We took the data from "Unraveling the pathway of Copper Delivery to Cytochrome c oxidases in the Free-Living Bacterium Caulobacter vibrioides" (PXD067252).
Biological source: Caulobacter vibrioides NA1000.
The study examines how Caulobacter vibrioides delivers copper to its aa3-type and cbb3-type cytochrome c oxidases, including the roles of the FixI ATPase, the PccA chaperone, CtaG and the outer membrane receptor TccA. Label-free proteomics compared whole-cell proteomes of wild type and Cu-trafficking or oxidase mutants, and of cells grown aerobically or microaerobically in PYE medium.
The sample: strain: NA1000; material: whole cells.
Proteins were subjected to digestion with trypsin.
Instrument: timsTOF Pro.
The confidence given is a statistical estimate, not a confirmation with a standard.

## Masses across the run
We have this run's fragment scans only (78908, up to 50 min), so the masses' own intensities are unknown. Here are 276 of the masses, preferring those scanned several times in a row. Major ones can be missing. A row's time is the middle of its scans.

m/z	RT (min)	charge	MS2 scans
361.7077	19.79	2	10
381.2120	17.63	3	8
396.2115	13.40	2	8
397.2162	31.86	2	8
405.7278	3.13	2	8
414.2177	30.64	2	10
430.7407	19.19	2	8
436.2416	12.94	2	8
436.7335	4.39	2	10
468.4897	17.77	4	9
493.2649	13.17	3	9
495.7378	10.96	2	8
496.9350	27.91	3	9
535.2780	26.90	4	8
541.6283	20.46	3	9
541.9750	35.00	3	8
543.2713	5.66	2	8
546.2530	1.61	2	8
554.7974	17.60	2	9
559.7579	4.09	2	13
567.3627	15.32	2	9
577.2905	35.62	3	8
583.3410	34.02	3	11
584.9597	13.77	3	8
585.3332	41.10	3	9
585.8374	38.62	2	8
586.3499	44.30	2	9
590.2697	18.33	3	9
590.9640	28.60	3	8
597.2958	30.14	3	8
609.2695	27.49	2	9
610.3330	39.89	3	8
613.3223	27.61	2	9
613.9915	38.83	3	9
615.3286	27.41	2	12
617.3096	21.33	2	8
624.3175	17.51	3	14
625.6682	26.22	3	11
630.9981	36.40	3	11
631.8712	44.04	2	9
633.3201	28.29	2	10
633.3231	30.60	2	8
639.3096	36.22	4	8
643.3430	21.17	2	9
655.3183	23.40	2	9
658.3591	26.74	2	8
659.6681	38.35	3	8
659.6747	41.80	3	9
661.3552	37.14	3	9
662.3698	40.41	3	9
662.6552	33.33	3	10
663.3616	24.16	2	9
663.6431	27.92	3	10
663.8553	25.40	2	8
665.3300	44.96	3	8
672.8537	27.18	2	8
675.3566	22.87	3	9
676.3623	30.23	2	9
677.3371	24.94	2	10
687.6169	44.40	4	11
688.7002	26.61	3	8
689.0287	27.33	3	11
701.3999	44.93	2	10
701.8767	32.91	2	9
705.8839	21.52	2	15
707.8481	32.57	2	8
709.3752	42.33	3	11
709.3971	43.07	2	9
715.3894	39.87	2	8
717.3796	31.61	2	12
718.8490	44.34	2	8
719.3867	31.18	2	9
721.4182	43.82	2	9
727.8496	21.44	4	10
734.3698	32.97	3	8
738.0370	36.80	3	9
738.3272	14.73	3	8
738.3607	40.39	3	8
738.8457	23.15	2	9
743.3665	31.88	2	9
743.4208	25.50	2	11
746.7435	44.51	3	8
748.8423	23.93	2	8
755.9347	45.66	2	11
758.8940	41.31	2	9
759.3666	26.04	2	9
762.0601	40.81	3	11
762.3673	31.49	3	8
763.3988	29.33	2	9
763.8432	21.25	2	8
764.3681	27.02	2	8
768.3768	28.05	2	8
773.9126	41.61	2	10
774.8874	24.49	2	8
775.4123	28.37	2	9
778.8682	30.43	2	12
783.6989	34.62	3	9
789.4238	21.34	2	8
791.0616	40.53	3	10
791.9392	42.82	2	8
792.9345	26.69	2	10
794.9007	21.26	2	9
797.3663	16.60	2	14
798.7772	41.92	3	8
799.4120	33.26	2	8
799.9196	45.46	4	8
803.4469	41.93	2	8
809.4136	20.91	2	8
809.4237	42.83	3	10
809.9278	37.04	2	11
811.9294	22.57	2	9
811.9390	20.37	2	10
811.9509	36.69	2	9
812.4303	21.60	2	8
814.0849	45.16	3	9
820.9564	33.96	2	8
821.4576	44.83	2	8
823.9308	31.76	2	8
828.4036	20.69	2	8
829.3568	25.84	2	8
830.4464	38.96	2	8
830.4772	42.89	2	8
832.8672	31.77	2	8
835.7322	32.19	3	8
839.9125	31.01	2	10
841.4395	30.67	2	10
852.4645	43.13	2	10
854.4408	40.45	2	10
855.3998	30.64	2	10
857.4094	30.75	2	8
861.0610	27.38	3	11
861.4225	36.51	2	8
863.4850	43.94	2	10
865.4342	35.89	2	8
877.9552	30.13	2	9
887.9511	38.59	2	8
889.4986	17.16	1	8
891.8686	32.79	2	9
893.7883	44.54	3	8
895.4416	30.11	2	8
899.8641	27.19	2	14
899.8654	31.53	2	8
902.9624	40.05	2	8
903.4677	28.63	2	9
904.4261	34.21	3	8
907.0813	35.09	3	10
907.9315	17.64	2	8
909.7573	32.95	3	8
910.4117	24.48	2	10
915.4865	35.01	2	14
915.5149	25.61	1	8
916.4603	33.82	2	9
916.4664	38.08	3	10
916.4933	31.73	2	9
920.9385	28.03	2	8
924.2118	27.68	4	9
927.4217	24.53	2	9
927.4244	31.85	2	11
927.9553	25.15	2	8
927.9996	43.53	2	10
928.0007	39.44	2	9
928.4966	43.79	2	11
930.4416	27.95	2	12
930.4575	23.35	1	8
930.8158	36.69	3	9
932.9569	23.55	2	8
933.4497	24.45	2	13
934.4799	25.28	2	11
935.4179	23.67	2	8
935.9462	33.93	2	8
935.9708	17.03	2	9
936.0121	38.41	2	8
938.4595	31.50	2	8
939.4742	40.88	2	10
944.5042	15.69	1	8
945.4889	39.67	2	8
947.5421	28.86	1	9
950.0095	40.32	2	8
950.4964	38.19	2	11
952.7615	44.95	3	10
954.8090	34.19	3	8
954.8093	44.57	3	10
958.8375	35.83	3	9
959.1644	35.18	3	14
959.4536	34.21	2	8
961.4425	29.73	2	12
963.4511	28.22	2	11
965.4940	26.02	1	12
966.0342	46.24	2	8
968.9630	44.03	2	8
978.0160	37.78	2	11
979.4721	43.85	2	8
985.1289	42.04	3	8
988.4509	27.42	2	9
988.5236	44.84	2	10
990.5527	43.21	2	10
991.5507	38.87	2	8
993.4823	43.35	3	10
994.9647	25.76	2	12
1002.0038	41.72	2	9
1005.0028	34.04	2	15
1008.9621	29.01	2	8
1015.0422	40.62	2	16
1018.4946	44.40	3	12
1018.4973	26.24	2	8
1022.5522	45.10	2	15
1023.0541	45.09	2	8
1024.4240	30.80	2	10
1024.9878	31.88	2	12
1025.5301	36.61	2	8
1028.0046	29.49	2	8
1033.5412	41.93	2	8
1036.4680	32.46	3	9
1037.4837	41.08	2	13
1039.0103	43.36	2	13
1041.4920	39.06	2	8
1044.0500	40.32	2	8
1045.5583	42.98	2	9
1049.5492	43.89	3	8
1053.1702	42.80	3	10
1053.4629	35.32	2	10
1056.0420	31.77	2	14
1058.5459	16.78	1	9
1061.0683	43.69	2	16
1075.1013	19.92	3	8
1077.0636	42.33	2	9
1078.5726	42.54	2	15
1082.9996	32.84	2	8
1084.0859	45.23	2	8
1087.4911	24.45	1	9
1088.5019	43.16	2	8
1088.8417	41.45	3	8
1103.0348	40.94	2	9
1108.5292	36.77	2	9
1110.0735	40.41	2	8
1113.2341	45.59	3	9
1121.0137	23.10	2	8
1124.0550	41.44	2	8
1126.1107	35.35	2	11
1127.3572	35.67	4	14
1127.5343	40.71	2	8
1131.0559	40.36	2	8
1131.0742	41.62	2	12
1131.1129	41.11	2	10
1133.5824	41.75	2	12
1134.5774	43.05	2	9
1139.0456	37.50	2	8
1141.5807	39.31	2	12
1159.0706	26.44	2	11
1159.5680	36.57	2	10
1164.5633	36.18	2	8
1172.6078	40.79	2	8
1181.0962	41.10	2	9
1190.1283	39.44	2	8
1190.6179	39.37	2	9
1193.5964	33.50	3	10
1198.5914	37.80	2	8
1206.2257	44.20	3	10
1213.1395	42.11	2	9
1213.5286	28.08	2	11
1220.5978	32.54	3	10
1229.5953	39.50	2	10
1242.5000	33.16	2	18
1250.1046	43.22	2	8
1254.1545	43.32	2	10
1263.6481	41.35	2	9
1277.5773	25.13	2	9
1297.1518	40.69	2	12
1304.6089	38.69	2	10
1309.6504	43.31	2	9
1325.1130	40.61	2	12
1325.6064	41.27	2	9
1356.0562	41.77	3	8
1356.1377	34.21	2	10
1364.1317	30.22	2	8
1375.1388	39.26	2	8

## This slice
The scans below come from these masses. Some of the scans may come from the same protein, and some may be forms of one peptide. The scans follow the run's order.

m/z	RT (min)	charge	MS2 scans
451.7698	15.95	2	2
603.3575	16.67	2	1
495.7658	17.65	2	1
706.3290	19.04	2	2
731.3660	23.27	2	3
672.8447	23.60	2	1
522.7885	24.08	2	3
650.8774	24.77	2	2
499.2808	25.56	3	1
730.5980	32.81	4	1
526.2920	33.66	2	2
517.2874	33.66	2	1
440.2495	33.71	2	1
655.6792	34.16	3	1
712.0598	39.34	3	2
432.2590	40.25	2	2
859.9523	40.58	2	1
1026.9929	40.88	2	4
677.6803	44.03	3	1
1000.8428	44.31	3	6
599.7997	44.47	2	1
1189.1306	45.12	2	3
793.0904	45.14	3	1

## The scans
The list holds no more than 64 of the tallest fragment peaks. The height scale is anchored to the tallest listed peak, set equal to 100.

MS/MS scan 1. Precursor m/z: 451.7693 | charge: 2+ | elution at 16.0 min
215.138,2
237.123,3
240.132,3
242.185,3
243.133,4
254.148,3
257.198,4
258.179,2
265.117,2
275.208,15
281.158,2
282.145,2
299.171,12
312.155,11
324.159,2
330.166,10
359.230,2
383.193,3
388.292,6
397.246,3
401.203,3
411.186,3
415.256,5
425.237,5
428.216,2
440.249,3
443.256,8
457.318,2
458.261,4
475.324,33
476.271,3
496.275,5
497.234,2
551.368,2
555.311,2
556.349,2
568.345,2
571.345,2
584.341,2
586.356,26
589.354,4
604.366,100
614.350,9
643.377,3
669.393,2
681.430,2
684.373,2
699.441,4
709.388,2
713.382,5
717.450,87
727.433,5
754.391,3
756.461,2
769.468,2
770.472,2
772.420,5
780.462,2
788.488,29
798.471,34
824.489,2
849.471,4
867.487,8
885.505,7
Peak identities: 215.138 -> internal-IE-CO | 242.185 -> internal-IK | 243.133 -> internal-IE | 257.198 -> y2-H2O | 258.179 -> y2-NH3 | 275.208 -> y2 | 281.158 -> b3-H2O | 282.145 -> b3-NH3 | 299.171 -> b3 | 312.155 -> internal-IES-H2O | 330.166 -> internal-IES | 359.230 -> y6++ | 388.292 -> y3 | 401.203 -> internal-AIES | 411.186 -> b4-NH3 | 428.216 -> b4 | 443.256 -> p-NH3++ | 457.318 -> y4-H2O | 458.261 -> internal-ESIK | 475.324 -> y4 | 497.234 -> b5-H2O | 586.356 -> y5-H2O | 604.366 -> y5 | 699.441 -> y6-H2O | 717.450 -> y6 | 770.472 -> y7-H2O | 788.488 -> y7
First choice: NAIESIKK - 0.99
Source protein: UPF0339 protein CC_2965 (CC_2965, Q9A478)

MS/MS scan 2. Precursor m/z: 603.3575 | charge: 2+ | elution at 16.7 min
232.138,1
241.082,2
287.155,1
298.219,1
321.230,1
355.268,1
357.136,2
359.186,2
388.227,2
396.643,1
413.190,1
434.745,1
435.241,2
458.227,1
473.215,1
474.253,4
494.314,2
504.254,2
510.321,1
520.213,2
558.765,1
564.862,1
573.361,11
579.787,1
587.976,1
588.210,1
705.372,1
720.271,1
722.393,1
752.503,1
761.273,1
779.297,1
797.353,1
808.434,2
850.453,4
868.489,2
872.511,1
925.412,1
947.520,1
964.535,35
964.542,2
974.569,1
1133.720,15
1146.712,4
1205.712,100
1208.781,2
Peak identities: 232.138 -> y2 | 321.230 -> b3-H2O | 474.253 -> y9-NH3++ | 850.453 -> y8-NH3 | 947.520 -> y9-NH3 | 964.535 -> y9 | 974.569 -> b9 | 1205.712 -> p
First choice: KLPPGVRPEGR - 0.60
Source protein: Probable peptidoglycan D,D-transpeptidase FtsI (ftsI, B8H0A0), if the peptide is right

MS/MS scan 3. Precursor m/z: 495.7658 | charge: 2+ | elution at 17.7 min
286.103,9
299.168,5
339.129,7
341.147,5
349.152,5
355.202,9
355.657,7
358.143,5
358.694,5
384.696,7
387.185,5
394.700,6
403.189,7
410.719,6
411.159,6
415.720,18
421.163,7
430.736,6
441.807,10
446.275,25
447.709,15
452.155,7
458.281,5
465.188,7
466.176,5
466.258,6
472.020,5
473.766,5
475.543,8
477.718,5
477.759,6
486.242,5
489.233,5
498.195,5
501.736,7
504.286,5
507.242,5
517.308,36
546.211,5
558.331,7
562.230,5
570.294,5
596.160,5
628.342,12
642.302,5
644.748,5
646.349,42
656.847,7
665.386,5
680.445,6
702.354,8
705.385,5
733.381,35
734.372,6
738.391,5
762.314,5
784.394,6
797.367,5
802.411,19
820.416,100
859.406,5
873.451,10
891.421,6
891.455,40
Peak identities: 410.719 -> y8++ | 446.275 -> y4 | 517.308 -> y5 | 628.342 -> y6-H2O | 646.349 -> y6 | 733.381 -> y7 | 802.411 -> y8-H2O | 820.416 -> y8 | 873.451 -> y9-H2O | 891.455 -> y9
First choice: VASSEALSAR - 0.99
Source protein: Acetylornithine deacetylase (CCNA_03746, A0A0H3CFT4)

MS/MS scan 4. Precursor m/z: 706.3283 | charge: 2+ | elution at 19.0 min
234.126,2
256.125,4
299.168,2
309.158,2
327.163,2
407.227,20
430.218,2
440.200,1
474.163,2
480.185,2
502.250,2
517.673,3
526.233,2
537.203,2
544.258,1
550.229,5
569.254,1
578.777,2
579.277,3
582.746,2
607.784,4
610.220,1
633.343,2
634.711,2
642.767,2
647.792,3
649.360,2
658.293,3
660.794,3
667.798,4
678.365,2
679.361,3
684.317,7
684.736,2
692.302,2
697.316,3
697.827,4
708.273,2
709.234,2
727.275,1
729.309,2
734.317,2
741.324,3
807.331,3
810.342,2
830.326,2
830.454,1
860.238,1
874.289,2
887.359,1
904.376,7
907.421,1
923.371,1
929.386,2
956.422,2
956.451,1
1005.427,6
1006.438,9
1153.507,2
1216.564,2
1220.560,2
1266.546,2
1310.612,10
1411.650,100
Peak identities: 256.125 -> b3 | 309.158 -> b4-H2O | 327.163 -> b4 | 407.227 -> y3 | 578.777 -> y9++ | 678.365 -> y5 | 697.316 -> p-H2O++ | 697.827 -> p-NH3++ | 956.451 -> y7 | 1005.427 -> b9 | 1310.612 -> y11 | 1411.650 -> p
First choice: TPGAEYDRDPYK - 0.99
Source protein: Uncharacterized protein (CCNA_02565, A0A0H3CAU9)

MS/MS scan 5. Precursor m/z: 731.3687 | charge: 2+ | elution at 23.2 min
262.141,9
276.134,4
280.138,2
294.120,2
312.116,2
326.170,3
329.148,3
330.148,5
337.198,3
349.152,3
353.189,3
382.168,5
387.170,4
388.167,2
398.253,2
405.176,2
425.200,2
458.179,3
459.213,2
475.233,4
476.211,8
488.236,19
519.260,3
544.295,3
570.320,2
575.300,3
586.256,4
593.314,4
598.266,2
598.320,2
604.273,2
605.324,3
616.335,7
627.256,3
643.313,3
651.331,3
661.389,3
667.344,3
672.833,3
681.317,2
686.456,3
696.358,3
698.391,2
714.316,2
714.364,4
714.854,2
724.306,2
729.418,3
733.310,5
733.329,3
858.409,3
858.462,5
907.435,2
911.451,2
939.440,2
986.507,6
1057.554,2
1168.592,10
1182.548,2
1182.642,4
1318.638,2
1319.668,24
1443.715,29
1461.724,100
Peak identities: 262.141 -> y2 | 329.148 -> internal-AQE | 387.170 -> b3-H2O | 405.176 -> b3 | 475.233 -> internal-FQAQ | 476.211 -> b4 | 488.236 -> y4 | 586.256 -> b5-H2O | 593.314 -> y10++ | 598.320 -> y5-H2O | 604.273 -> b5 | 616.335 -> y5 | 729.418 -> y6 | 733.310 -> b6 | 858.462 -> y7 | 986.507 -> y8 | 1057.554 -> y9 | 1168.592 -> y10-NH3 | 1461.724 -> p
First choice: EFQAQELKPEDK - 0.99
Source protein: Uncharacterized protein (CCNA_02565, A0A0H3CAU9)

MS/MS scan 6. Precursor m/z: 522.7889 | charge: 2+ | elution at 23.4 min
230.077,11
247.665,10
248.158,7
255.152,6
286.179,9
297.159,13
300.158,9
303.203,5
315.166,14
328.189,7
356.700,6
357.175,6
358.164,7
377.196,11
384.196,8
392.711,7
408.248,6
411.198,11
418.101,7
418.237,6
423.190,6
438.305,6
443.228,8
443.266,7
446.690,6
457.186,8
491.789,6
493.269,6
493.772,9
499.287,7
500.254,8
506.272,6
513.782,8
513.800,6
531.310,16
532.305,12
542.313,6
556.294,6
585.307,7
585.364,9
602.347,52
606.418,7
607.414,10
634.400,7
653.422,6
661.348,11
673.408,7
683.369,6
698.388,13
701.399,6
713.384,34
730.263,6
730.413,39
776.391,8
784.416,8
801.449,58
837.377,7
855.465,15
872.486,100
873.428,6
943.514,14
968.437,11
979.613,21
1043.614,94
Peak identities: 286.179 -> y3-NH3 | 297.159 -> b4-H2O | 300.158 -> internal-ALD | 303.203 -> y3 | 315.166 -> b4 | 356.700 -> y7-H2O++ | 357.175 -> internal-ALDG | 392.711 -> y8-NH3++ | 418.237 -> y4 | 443.228 -> b5 | 513.782 -> p-H2O++ | 531.310 -> y5 | 602.347 -> y6 | 713.384 -> y7-NH3 | 730.413 -> y7 | 784.416 -> y8-NH3 | 801.449 -> y8 | 855.465 -> y9-NH3 | 872.486 -> y9 | 943.514 -> y10
First choice: TAAAQALDGVK - 0.99
Source protein: Uncharacterized protein (CCNA_03460, A0A0H3CF02)

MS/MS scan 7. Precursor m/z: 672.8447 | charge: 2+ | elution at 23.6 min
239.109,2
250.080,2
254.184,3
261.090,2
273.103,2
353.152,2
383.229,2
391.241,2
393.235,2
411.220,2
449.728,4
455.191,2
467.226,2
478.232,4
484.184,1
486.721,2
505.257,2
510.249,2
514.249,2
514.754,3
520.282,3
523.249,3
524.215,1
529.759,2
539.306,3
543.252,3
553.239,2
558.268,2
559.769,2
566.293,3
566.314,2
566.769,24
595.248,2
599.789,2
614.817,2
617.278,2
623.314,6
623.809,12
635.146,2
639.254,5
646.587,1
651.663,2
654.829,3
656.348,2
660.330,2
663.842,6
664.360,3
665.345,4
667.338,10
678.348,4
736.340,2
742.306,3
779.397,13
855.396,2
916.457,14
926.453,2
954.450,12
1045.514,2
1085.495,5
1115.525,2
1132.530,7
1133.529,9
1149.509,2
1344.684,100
Peak identities: 391.241 -> y3 | 411.220 -> b4-H2O | 449.728 -> y8-H2O++ | 455.191 -> internal-SEHT | 467.226 -> internal-LSEH | 514.249 -> y9-H2O++ | 520.282 -> y4 | 523.249 -> y9++ | 543.252 -> b10++ | 566.293 -> b5 | 566.769 -> y10++ | 599.789 -> b11++ | 623.314 -> y11++ | 660.330 -> y6-H2O | 663.842 -> p-H2O++ | 667.338 -> b6 | 678.348 -> y6 | 779.397 -> y7 | 916.457 -> y8 | 926.453 -> a9 | 954.450 -> b9 | 1045.514 -> y9 | 1085.495 -> b10 | 1115.525 -> y10-NH3 | 1132.530 -> y10 | 1133.529 -> y10 iso1 | 1344.684 -> p
First choice: VLSEHTSAEMLK - 0.99
Source protein: Probable peptidoglycan D,D-transpeptidase FtsI (ftsI, B8H0A0)

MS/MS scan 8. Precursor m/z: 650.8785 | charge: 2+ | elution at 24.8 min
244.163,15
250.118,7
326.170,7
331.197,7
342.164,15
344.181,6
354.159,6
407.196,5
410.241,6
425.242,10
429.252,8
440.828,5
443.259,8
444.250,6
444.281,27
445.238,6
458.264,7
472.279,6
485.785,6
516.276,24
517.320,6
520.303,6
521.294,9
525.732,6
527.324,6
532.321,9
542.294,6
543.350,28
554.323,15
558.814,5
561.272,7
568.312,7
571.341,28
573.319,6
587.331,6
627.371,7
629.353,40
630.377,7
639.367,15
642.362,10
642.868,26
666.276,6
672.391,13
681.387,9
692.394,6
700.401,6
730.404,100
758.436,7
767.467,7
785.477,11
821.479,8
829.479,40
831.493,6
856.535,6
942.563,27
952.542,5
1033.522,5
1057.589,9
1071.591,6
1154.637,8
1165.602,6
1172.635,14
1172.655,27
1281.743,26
Peak identities: 244.163 -> y2 | 326.170 -> internal-TEL-H2O | 331.197 -> y3 | 342.164 -> b3-NH3 | 344.181 -> internal-TEL | 444.281 -> a4 | 445.238 -> y4 | 472.279 -> b4 | 485.785 -> b9++ | 516.276 -> y5 | 543.350 -> a5 | 554.323 -> b5-NH3 | 571.341 -> b5 | 629.353 -> y6 | 642.362 -> p-NH3++ | 672.391 -> b6 | 730.404 -> y7 | 767.467 -> b7-H2O | 785.477 -> b7 | 829.479 -> y8 | 942.563 -> y9 | 952.542 -> b9-H2O | 1057.589 -> b10 | 1071.591 -> y10 | 1154.637 -> b11 | 1172.655 -> y11
First choice: KTELVTIANSPK - 0.99
Source protein: Probable peptidoglycan D,D-transpeptidase FtsI (ftsI, B8H0A0)

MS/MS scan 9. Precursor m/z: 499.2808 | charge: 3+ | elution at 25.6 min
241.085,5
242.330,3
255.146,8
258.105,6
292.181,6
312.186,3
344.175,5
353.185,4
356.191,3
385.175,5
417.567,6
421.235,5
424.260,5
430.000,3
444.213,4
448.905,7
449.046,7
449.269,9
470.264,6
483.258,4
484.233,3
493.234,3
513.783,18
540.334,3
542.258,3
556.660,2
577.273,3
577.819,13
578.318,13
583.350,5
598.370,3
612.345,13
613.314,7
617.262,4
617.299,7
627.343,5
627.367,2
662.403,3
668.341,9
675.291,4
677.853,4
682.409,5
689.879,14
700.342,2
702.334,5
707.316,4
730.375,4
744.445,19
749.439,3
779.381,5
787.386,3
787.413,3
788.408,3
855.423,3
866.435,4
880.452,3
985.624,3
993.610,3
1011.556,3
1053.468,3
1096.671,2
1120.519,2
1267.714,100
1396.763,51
Peak identities: 255.146 -> y2-NH3 | 292.181 -> y5++ | 356.191 -> y3-NH3 | 449.269 -> y8++ | 470.264 -> b4 | 513.783 -> y9++ | 577.819 -> y10++ | 578.318 -> y10++ iso1 | 583.350 -> y5 | 689.879 -> y12-H2O++ | 1267.714 -> y11 | 1396.763 -> y12
First choice: VELQESARPLTPR - 0.99
Source protein: Probable peptidoglycan D,D-transpeptidase FtsI (ftsI, B8H0A0)

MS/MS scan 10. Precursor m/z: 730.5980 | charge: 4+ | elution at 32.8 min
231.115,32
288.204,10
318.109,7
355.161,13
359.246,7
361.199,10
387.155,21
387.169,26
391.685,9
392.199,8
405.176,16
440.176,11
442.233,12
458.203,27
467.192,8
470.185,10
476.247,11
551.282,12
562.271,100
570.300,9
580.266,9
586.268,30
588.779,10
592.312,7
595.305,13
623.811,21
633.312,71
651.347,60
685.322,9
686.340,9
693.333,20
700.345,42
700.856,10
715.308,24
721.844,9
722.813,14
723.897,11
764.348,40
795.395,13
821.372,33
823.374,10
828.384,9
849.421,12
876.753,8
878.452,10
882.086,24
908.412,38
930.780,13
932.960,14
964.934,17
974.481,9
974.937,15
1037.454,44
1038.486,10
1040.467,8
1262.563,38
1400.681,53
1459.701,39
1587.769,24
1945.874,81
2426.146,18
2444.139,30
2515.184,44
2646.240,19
Compared with scan 5, the neutral mass is about 1457.64 Da heavier. The peaks in common include that scan's b3. Moved by the same mass: that scan's y4 to 1945.874 (y17 here), y8 to 2444.139 (y21 here), y9 to 2515.184 (y22 here).
Peak identities: 355.161 -> internal-PQE | 361.199 -> y2 | 387.169 -> b3-H2O | 405.176 -> b3 | 442.233 -> internal-AQEL | 458.203 -> b4-H2O | 562.271 -> y4 | 586.268 -> b5-H2O | 633.312 -> y5 | 700.345 -> b18+++ | 715.308 -> b6-H2O | 764.348 -> y6 | 821.372 -> y7 | 828.384 -> b7-H2O | 908.412 -> y8 | 930.780 -> y24+++ | 932.960 -> b16-H2O++ | 964.934 -> y17-NH3++ | 974.481 -> b8 | 1037.454 -> y9 | 1262.563 -> y11 | 1945.874 -> y17 | 2426.146 -> y21-H2O | 2444.139 -> y21 | 2515.184 -> y22
First choice: EFQAQELKPEDKVDPQESGMASNWR - 0.99
Source protein: Uncharacterized protein (CCNA_02565, A0A0H3CAU9)

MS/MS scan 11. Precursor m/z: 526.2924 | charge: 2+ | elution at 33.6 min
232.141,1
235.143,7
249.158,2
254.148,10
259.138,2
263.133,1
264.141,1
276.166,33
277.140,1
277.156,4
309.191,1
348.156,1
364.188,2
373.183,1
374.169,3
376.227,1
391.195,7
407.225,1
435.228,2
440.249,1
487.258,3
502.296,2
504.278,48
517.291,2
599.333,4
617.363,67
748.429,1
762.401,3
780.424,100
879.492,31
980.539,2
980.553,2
Peak identities: 249.158 -> internal-YI-CO | 254.148 -> b3-H2O | 259.138 -> y2-NH3 | 276.166 -> y2 | 277.156 -> internal-YI | 364.188 -> internal-TVY | 373.183 -> y3-H2O | 374.169 -> y3-NH3 | 391.195 -> y3 | 435.228 -> b4 | 440.249 -> y7++ | 487.258 -> y4-NH3 | 504.278 -> y4 | 517.291 -> p-H2O++ | 617.363 -> y5 | 780.424 -> y6 | 879.492 -> y7 | 980.539 -> y8
First choice: ATVYILDTR - 0.99
Source protein: DUF3576 domain-containing protein (CCNA_03864, A0A0H3CEJ8)

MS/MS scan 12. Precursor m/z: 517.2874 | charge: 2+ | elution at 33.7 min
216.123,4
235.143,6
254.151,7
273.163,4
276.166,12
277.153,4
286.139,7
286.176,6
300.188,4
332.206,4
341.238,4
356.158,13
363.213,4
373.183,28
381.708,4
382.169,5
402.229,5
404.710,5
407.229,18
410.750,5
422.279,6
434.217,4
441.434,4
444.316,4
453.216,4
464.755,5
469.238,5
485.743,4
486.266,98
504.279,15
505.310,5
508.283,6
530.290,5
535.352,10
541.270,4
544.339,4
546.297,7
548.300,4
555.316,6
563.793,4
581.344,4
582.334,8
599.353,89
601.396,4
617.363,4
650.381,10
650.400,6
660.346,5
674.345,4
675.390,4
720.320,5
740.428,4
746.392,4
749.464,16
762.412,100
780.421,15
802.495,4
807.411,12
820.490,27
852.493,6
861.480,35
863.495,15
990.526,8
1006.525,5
Peak identities: -
First choice: unassigned

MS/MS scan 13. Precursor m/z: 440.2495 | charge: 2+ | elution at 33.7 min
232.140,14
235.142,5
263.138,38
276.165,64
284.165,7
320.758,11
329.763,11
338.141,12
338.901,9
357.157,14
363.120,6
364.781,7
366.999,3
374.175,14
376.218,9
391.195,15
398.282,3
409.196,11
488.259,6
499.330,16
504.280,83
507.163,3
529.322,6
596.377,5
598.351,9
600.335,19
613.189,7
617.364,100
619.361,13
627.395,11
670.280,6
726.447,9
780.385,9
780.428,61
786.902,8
Compared with scan 11, the neutral mass is about 172.09 Da lighter. Shared peaks include that scan's y2, y3, y4, y5 and y6. Shifted by that mass: that scan's b4 to 263.138 (b2 here).
Peak identities: 235.142 -> a2 | 263.138 -> b2 | 276.165 -> y2 | 391.195 -> y3 | 504.280 -> y4 | 600.335 -> y5-NH3 | 617.364 -> y5 | 780.428 -> y6
First choice: VYILDTR - 0.99
Source protein: DUF3576 domain-containing protein (CCNA_03864, A0A0H3CEJ8)

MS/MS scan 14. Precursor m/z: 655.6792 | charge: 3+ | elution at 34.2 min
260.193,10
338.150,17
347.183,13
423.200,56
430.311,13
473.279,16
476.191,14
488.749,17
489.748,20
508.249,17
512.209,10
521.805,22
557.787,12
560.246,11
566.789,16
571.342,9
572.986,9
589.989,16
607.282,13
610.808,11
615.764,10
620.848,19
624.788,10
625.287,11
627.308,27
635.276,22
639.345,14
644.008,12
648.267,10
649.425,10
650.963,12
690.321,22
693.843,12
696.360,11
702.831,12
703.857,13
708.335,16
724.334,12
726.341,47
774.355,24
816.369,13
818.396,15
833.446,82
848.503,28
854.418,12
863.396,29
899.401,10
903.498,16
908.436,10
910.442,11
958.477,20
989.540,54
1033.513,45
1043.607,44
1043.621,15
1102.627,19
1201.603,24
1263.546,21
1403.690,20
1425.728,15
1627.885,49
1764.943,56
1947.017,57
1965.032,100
Peak identities: 260.193 -> y2 | 338.150 -> b3 | 423.200 -> b8-H2O++ | 430.311 -> y4 | 488.749 -> b9++ | 508.249 -> b10-H2O++ | 512.209 -> b5 | 557.787 -> b11-H2O++ | 566.789 -> b11++ | 607.282 -> b6-H2O | 625.287 -> b6 | 693.843 -> b14-H2O++ | 708.335 -> b7-H2O | 726.341 -> b7 | 833.446 -> y8 | 863.396 -> b8 | 958.477 -> b9-H2O | 989.540 -> y10 | 1033.513 -> b10 | 1102.627 -> y11 | 1201.603 -> b12-H2O | 1627.885 -> y16 | 1764.943 -> y17
First choice: EAHSSLTHLGVSANMVAIK - 0.99
Source protein: Acetylornithine deacetylase (CCNA_03746, A0A0H3CFT4)

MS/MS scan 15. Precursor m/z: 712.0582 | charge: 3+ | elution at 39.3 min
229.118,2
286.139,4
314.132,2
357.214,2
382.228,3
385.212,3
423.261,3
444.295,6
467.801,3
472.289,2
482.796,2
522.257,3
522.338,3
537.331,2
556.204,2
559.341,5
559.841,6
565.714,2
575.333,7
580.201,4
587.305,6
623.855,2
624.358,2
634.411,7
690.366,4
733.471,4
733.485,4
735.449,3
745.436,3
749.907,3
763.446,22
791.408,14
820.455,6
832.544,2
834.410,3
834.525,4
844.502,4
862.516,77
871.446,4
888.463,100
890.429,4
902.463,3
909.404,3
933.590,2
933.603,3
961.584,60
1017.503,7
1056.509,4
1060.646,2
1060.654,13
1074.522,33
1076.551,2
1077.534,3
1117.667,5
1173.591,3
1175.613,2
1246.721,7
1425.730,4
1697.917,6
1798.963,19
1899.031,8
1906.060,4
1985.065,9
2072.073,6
Peak identities: 229.118 -> b2 | 286.139 -> internal-VGE | 382.228 -> b7++ | 444.295 -> y4 | 472.289 -> b9-H2O++ | 559.341 -> b11++ | 559.841 -> b11++ iso1 | 575.333 -> y5 | 587.305 -> y11++ | 623.855 -> b12++ | 624.358 -> b12++ iso1 | 690.366 -> y6 | 735.449 -> a7 | 745.436 -> b7-H2O | 763.446 -> b7 | 791.408 -> y7 | 834.525 -> a8 | 844.502 -> b8-H2O | 862.516 -> b8 | 871.446 -> y8-NH3 | 888.463 -> y8 | 933.590 -> a9 | 961.584 -> b9 | 1017.503 -> y9 | 1056.509 -> y10-H2O | 1060.654 -> b10 | 1074.522 -> y10 | 1117.667 -> b11 | 1173.591 -> y11 | 1246.721 -> b12 | 1906.060 -> y18
First choice: EVPRPALVVVGEPTDMVAVR - 0.99
Source protein: Acetylornithine deacetylase (CCNA_03746, A0A0H3CFT4)
Likely co-fragmented peptide: FSVTSLASYEVKPGLTAYAK [z=3] - 522.257 -> b5 | 820.455 -> y8 | 1697.917 -> y16 | 1798.963 -> y17 | 1985.065 -> y19

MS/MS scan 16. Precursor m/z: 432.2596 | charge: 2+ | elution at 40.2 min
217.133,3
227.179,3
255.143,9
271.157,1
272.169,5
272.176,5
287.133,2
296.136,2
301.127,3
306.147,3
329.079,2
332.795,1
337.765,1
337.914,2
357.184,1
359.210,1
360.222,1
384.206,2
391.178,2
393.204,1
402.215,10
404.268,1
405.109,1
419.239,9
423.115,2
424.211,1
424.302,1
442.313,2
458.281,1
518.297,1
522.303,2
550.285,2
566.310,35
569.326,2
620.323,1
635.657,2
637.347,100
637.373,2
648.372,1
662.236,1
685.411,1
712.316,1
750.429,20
Peak identities: 227.179 -> b2 | 255.143 -> y2-NH3 | 272.169 -> y2 | 402.215 -> y3-NH3 | 419.239 -> y3 | 566.310 -> y4 | 620.323 -> y5-NH3 | 637.347 -> y5 | 750.429 -> y6
First choice: LLAFFPR - 0.99
Source protein: Pycsar effector protein domain-containing protein (CCNA_02787, A0A0H3CBI7)

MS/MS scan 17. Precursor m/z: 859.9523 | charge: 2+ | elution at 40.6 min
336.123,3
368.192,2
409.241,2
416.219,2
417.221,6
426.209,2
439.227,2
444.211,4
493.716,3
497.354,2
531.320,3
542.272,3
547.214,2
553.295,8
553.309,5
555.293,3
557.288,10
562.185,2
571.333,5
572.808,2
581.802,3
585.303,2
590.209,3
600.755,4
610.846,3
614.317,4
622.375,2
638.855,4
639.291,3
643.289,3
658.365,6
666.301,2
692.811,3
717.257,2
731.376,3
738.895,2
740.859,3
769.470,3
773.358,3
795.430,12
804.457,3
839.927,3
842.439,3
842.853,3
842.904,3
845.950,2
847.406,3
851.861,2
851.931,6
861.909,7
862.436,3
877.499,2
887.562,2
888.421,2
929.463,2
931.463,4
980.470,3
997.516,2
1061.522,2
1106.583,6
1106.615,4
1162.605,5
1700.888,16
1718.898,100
Peak identities: 444.211 -> b4 | 553.295 -> y10++ | 557.288 -> b5 | 571.333 -> y4 | 572.808 -> y11-H2O++ | 581.802 -> y11++ | 614.317 -> b6 | 658.365 -> y5 | 738.895 -> y14++ | 795.430 -> y6 | 1061.522 -> b11 | 1162.605 -> y11 | 1718.898 -> p
First choice: [+42.0106]-SLSNLGPGGVHSPLWR - 0.90
Source protein: Probable peptidoglycan D,D-transpeptidase FtsI (ftsI, B8H0A0)

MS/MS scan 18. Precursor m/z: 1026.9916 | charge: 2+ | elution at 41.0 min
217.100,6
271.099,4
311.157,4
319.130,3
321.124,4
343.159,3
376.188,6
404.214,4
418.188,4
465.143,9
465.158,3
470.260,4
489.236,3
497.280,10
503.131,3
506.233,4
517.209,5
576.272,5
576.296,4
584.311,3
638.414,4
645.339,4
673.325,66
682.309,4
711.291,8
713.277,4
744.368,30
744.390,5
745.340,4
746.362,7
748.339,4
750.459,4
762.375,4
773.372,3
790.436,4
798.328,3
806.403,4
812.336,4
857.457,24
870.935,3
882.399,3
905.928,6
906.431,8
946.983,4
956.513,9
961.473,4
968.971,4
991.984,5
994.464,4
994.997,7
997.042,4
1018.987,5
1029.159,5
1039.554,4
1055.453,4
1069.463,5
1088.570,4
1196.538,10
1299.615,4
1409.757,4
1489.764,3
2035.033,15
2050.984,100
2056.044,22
Peak identities: 376.188 -> y4 | 465.143 -> b4 | 576.272 -> y6 | 584.311 -> y12-NH3++ | 673.325 -> y7 | 711.291 -> b6 | 744.368 -> y8 | 748.339 -> b7-CH4SO | 812.336 -> b7 | 857.457 -> y9 | 956.513 -> y10 | 961.473 -> y19++ | 994.997 -> p-CH4SO++ | 1196.538 -> b11 | 1489.764 -> y15
First choice: MADM[+15.9949]VFTGDLVLAPAEGSGR - 0.80; or M[+15.9949]ADMVFTGDLVLAPAEGSGR - 0.10; or M[+15.9949]ADMVFTGDLVLAPSEGAGR - 0.10
Source protein: Zn-dependent hydrolase, glyoxalase II family (CCNA_00483, A0A0H3C6Y7)

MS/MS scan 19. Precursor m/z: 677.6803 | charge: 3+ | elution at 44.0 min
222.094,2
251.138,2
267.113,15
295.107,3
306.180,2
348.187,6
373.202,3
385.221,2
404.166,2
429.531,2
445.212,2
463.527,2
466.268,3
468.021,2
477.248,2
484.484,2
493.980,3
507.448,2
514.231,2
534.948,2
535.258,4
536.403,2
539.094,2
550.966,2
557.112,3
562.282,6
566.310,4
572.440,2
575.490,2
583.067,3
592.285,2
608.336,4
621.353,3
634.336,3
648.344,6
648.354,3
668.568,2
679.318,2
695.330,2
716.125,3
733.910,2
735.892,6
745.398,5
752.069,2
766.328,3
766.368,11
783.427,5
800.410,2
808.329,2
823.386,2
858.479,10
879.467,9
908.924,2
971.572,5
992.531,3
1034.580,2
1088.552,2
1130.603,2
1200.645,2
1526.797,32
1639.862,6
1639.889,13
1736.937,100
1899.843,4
Peak identities: 267.113 -> a2 | 295.107 -> b2 | 348.187 -> y4 | 445.212 -> y5-H2O | 466.268 -> internal-PLGPT | 562.282 -> y6 | 766.368 -> y8 | 879.467 -> y9 | 992.531 -> y10 | 1200.645 -> y12 | 1526.797 -> y16 | 1639.889 -> y17 | 1736.937 -> y18
First choice: MYPLGPTAAHLIGFVDSGGK - 0.90
Source protein: Probable peptidoglycan D,D-transpeptidase FtsI (ftsI, B8H0A0)

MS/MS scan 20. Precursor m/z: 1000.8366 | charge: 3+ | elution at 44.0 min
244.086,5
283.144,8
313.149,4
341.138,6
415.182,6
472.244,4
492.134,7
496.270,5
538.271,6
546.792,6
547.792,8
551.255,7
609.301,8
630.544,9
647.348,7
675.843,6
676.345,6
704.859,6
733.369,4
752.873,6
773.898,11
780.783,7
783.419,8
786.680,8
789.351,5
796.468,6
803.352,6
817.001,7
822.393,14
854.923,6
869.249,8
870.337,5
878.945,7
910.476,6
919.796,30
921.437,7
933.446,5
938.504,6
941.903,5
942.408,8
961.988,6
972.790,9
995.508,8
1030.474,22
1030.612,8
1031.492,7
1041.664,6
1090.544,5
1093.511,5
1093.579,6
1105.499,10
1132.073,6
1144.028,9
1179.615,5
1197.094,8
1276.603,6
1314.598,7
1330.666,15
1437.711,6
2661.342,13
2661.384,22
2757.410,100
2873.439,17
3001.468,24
Peak identities: 496.270 -> y4 | 538.271 -> y10-NH3++ | 546.792 -> y10++ | 773.898 -> y15-NH3++ | 822.393 -> b9 | 995.508 -> y9 | 1179.615 -> y11 | 1197.094 -> y23++ | 1330.666 -> y26++ | 1437.711 -> b15 | 2757.410 -> y27
First choice: GADPPVADVSIESAQGVDLSPLSALDPSHR - 0.90
Source protein: DUF2332 domain-containing protein (CCNA_03246, A0A0H3CCU0)

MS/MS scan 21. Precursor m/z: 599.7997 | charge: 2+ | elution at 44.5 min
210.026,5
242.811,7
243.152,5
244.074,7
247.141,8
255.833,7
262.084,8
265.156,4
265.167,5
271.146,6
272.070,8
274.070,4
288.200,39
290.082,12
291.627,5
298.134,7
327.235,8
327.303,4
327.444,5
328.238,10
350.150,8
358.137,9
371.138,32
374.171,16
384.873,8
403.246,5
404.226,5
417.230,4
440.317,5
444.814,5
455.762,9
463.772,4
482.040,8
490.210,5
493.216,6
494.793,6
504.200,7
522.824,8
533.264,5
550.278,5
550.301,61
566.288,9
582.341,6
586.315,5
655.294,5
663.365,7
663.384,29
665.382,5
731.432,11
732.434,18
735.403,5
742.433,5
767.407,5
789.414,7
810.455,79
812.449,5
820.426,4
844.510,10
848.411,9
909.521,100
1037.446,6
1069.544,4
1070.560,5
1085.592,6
Peak identities: 262.084 -> a2 | 272.070 -> b2-H2O | 288.200 -> y2 | 290.082 -> b2 | 371.138 -> b3-H2O | 533.264 -> y4-NH3 | 550.301 -> y4 | 663.384 -> y5 | 810.455 -> y6 | 909.521 -> y7 | 1069.544 -> y8
First choice: EC[+57.0215]VFIFDLR - 0.99
Source protein: Acetylornithine deacetylase (CCNA_03746, A0A0H3CFT4)

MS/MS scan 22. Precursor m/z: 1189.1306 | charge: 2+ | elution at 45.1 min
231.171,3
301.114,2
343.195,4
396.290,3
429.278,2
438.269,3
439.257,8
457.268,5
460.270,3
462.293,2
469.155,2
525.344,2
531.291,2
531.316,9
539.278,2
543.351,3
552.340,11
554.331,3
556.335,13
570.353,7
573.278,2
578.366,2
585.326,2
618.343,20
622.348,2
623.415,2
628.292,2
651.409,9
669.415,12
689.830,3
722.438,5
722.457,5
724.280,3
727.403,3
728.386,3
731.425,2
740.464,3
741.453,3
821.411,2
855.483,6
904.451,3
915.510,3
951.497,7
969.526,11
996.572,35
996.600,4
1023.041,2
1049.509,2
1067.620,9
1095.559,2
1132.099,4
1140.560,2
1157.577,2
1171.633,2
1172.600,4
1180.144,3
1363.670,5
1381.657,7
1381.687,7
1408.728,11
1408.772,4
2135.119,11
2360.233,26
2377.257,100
Peak identities: 301.114 -> internal-ADN | 439.257 -> b4-H2O | 457.268 -> b4 | 460.270 -> y4 | 531.316 -> y5 | 552.340 -> b5-H2O | 570.353 -> b5 | 618.343 -> y6 | 651.409 -> b6-H2O | 669.415 -> b6 | 722.438 -> b7-H2O | 731.425 -> y7 | 740.464 -> b7 | 855.483 -> b8 | 904.451 -> y18++ | 951.497 -> b9-H2O | 969.526 -> b9 | 996.572 -> y10 | 1067.620 -> y11 | 1180.144 -> p-H2O++ | 1363.670 -> b13-H2O | 1381.687 -> b13 | 1408.728 -> y14 | 2135.119 -> y21 | 2377.257 -> p
First choice: EILTLVADNPEDAPPALSALAEK - 0.99
Source protein: Uncharacterized protein (CCNA_02565, A0A0H3CAU9)

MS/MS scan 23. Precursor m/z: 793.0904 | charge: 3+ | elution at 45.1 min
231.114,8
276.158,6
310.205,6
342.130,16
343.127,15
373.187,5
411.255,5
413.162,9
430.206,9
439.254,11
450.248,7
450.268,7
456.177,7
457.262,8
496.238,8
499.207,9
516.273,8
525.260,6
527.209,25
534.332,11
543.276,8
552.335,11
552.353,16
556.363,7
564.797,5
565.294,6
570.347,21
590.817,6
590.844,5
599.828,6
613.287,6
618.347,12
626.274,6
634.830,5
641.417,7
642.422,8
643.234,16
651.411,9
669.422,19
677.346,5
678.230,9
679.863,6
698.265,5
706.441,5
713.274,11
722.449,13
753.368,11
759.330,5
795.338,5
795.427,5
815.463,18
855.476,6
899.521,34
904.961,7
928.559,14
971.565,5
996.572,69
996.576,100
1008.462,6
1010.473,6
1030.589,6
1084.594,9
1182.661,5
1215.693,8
Same neutral mass as scan 22, in a different charge state and at about the same time. Recurring here: that scan's b4, b5, b6, b8, y6 and y10.
Peak identities: 276.158 -> y2 | 342.130 -> internal-PED | 439.254 -> b4-H2O | 450.268 -> y9++ | 457.262 -> b4 | 552.335 -> b5-H2O | 570.347 -> b5 | 618.347 -> y6 | 651.411 -> b6-H2O | 669.422 -> b6 | 722.449 -> b7-H2O | 753.368 -> y15-NH3++ | 855.476 -> b8 | 899.521 -> y9 | 996.572 -> y10
First choice: EILTLVADNPEDAPPALSALAEK - 0.90
Source protein: Uncharacterized protein (CCNA_02565, A0A0H3CAU9)

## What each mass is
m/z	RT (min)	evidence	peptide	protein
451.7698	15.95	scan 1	NAIESIKK	CC_2965
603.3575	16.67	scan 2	KLPPGVRPEGR (uncertain)	ftsI, if the peptide is right
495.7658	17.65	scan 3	VASSEALSAR	Acetylornithine deacetylase (A0A0H3CFT4)
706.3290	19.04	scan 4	TPGAEYDRDPYK	Uncharacterized protein (A0A0H3CAU9)
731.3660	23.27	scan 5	EFQAQELKPEDK	Uncharacterized protein (A0A0H3CAU9)
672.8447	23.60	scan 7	VLSEHTSAEMLK	ftsI
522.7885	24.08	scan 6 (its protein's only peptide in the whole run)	TAAAQALDGVK	Uncharacterized protein (A0A0H3CF02) (rests on one peptide)
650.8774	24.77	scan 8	KTELVTIANSPK	ftsI
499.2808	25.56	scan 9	VELQESARPLTPR	ftsI
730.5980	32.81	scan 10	EFQAQELKPEDKVDPQESGMASNWR	Uncharacterized protein (A0A0H3CAU9)
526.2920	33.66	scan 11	ATVYILDTR	DUF3576 domain-containing protein (A0A0H3CEJ8)
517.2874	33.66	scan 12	unknown	-
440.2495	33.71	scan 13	VYILDTR	DUF3576 domain-containing protein (A0A0H3CEJ8)
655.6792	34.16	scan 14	EAHSSLTHLGVSANMVAIK	Acetylornithine deacetylase (A0A0H3CFT4)
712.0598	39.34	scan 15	EVPRPALVVVGEPTDMVAVR	Acetylornithine deacetylase (A0A0H3CFT4)
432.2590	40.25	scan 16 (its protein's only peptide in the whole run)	LLAFFPR	Pycsar effector protein domain-containing protein (A0A0H3CBI7) (rests on one peptide)
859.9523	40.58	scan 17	[+42.0106]-SLSNLGPGGVHSPLWR	ftsI
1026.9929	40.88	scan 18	MADM[+15.9949]VFTGDLVLAPAEGSGR (site uncertain)	Zn-dependent hydrolase, glyoxalase II family (A0A0H3C6Y7)
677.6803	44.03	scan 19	MYPLGPTAAHLIGFVDSGGK	ftsI
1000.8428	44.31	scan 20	GADPPVADVSIESAQGVDLSPLSALDPSHR	DUF2332 domain-containing protein (A0A0H3CCU0)
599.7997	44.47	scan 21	EC[+57.0215]VFIFDLR	Acetylornithine deacetylase (A0A0H3CFT4)
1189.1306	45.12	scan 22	EILTLVADNPEDAPPALSALAEK	Uncharacterized protein (A0A0H3CAU9)
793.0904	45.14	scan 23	EILTLVADNPEDAPPALSALAEK	Uncharacterized protein (A0A0H3CAU9)

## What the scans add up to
- Scans 3, 14, 15 and 21: 4 peptides of Acetylornithine deacetylase (CCNA_03746, A0A0H3CFT4). These scans cover residues 2-11, 159-178, 194-212 and 258-266 of its 391 residues.
- Scans 4, 5, 10, 22 and 23: 4 peptides of Uncharacterized protein (CCNA_02565, A0A0H3CAU9). These scans cover residues 49-73, 111-122 and 142-164 of its 183 residues.
- Scans 7, 8, 9, 17 and 19: 5 peptides of Probable peptidoglycan D,D-transpeptidase FtsI (ftsI, B8H0A0). These scans cover residues 2-17, 178-197, 382-394, 449-460 and 570-581 of its 589 residues. Scan 2 may belong here too.
- Scans 11 and 13: 2 peptides of DUF3576 domain-containing protein (CCNA_03864, A0A0H3CEJ8). These scans cover residues 115-123 of its 175 residues.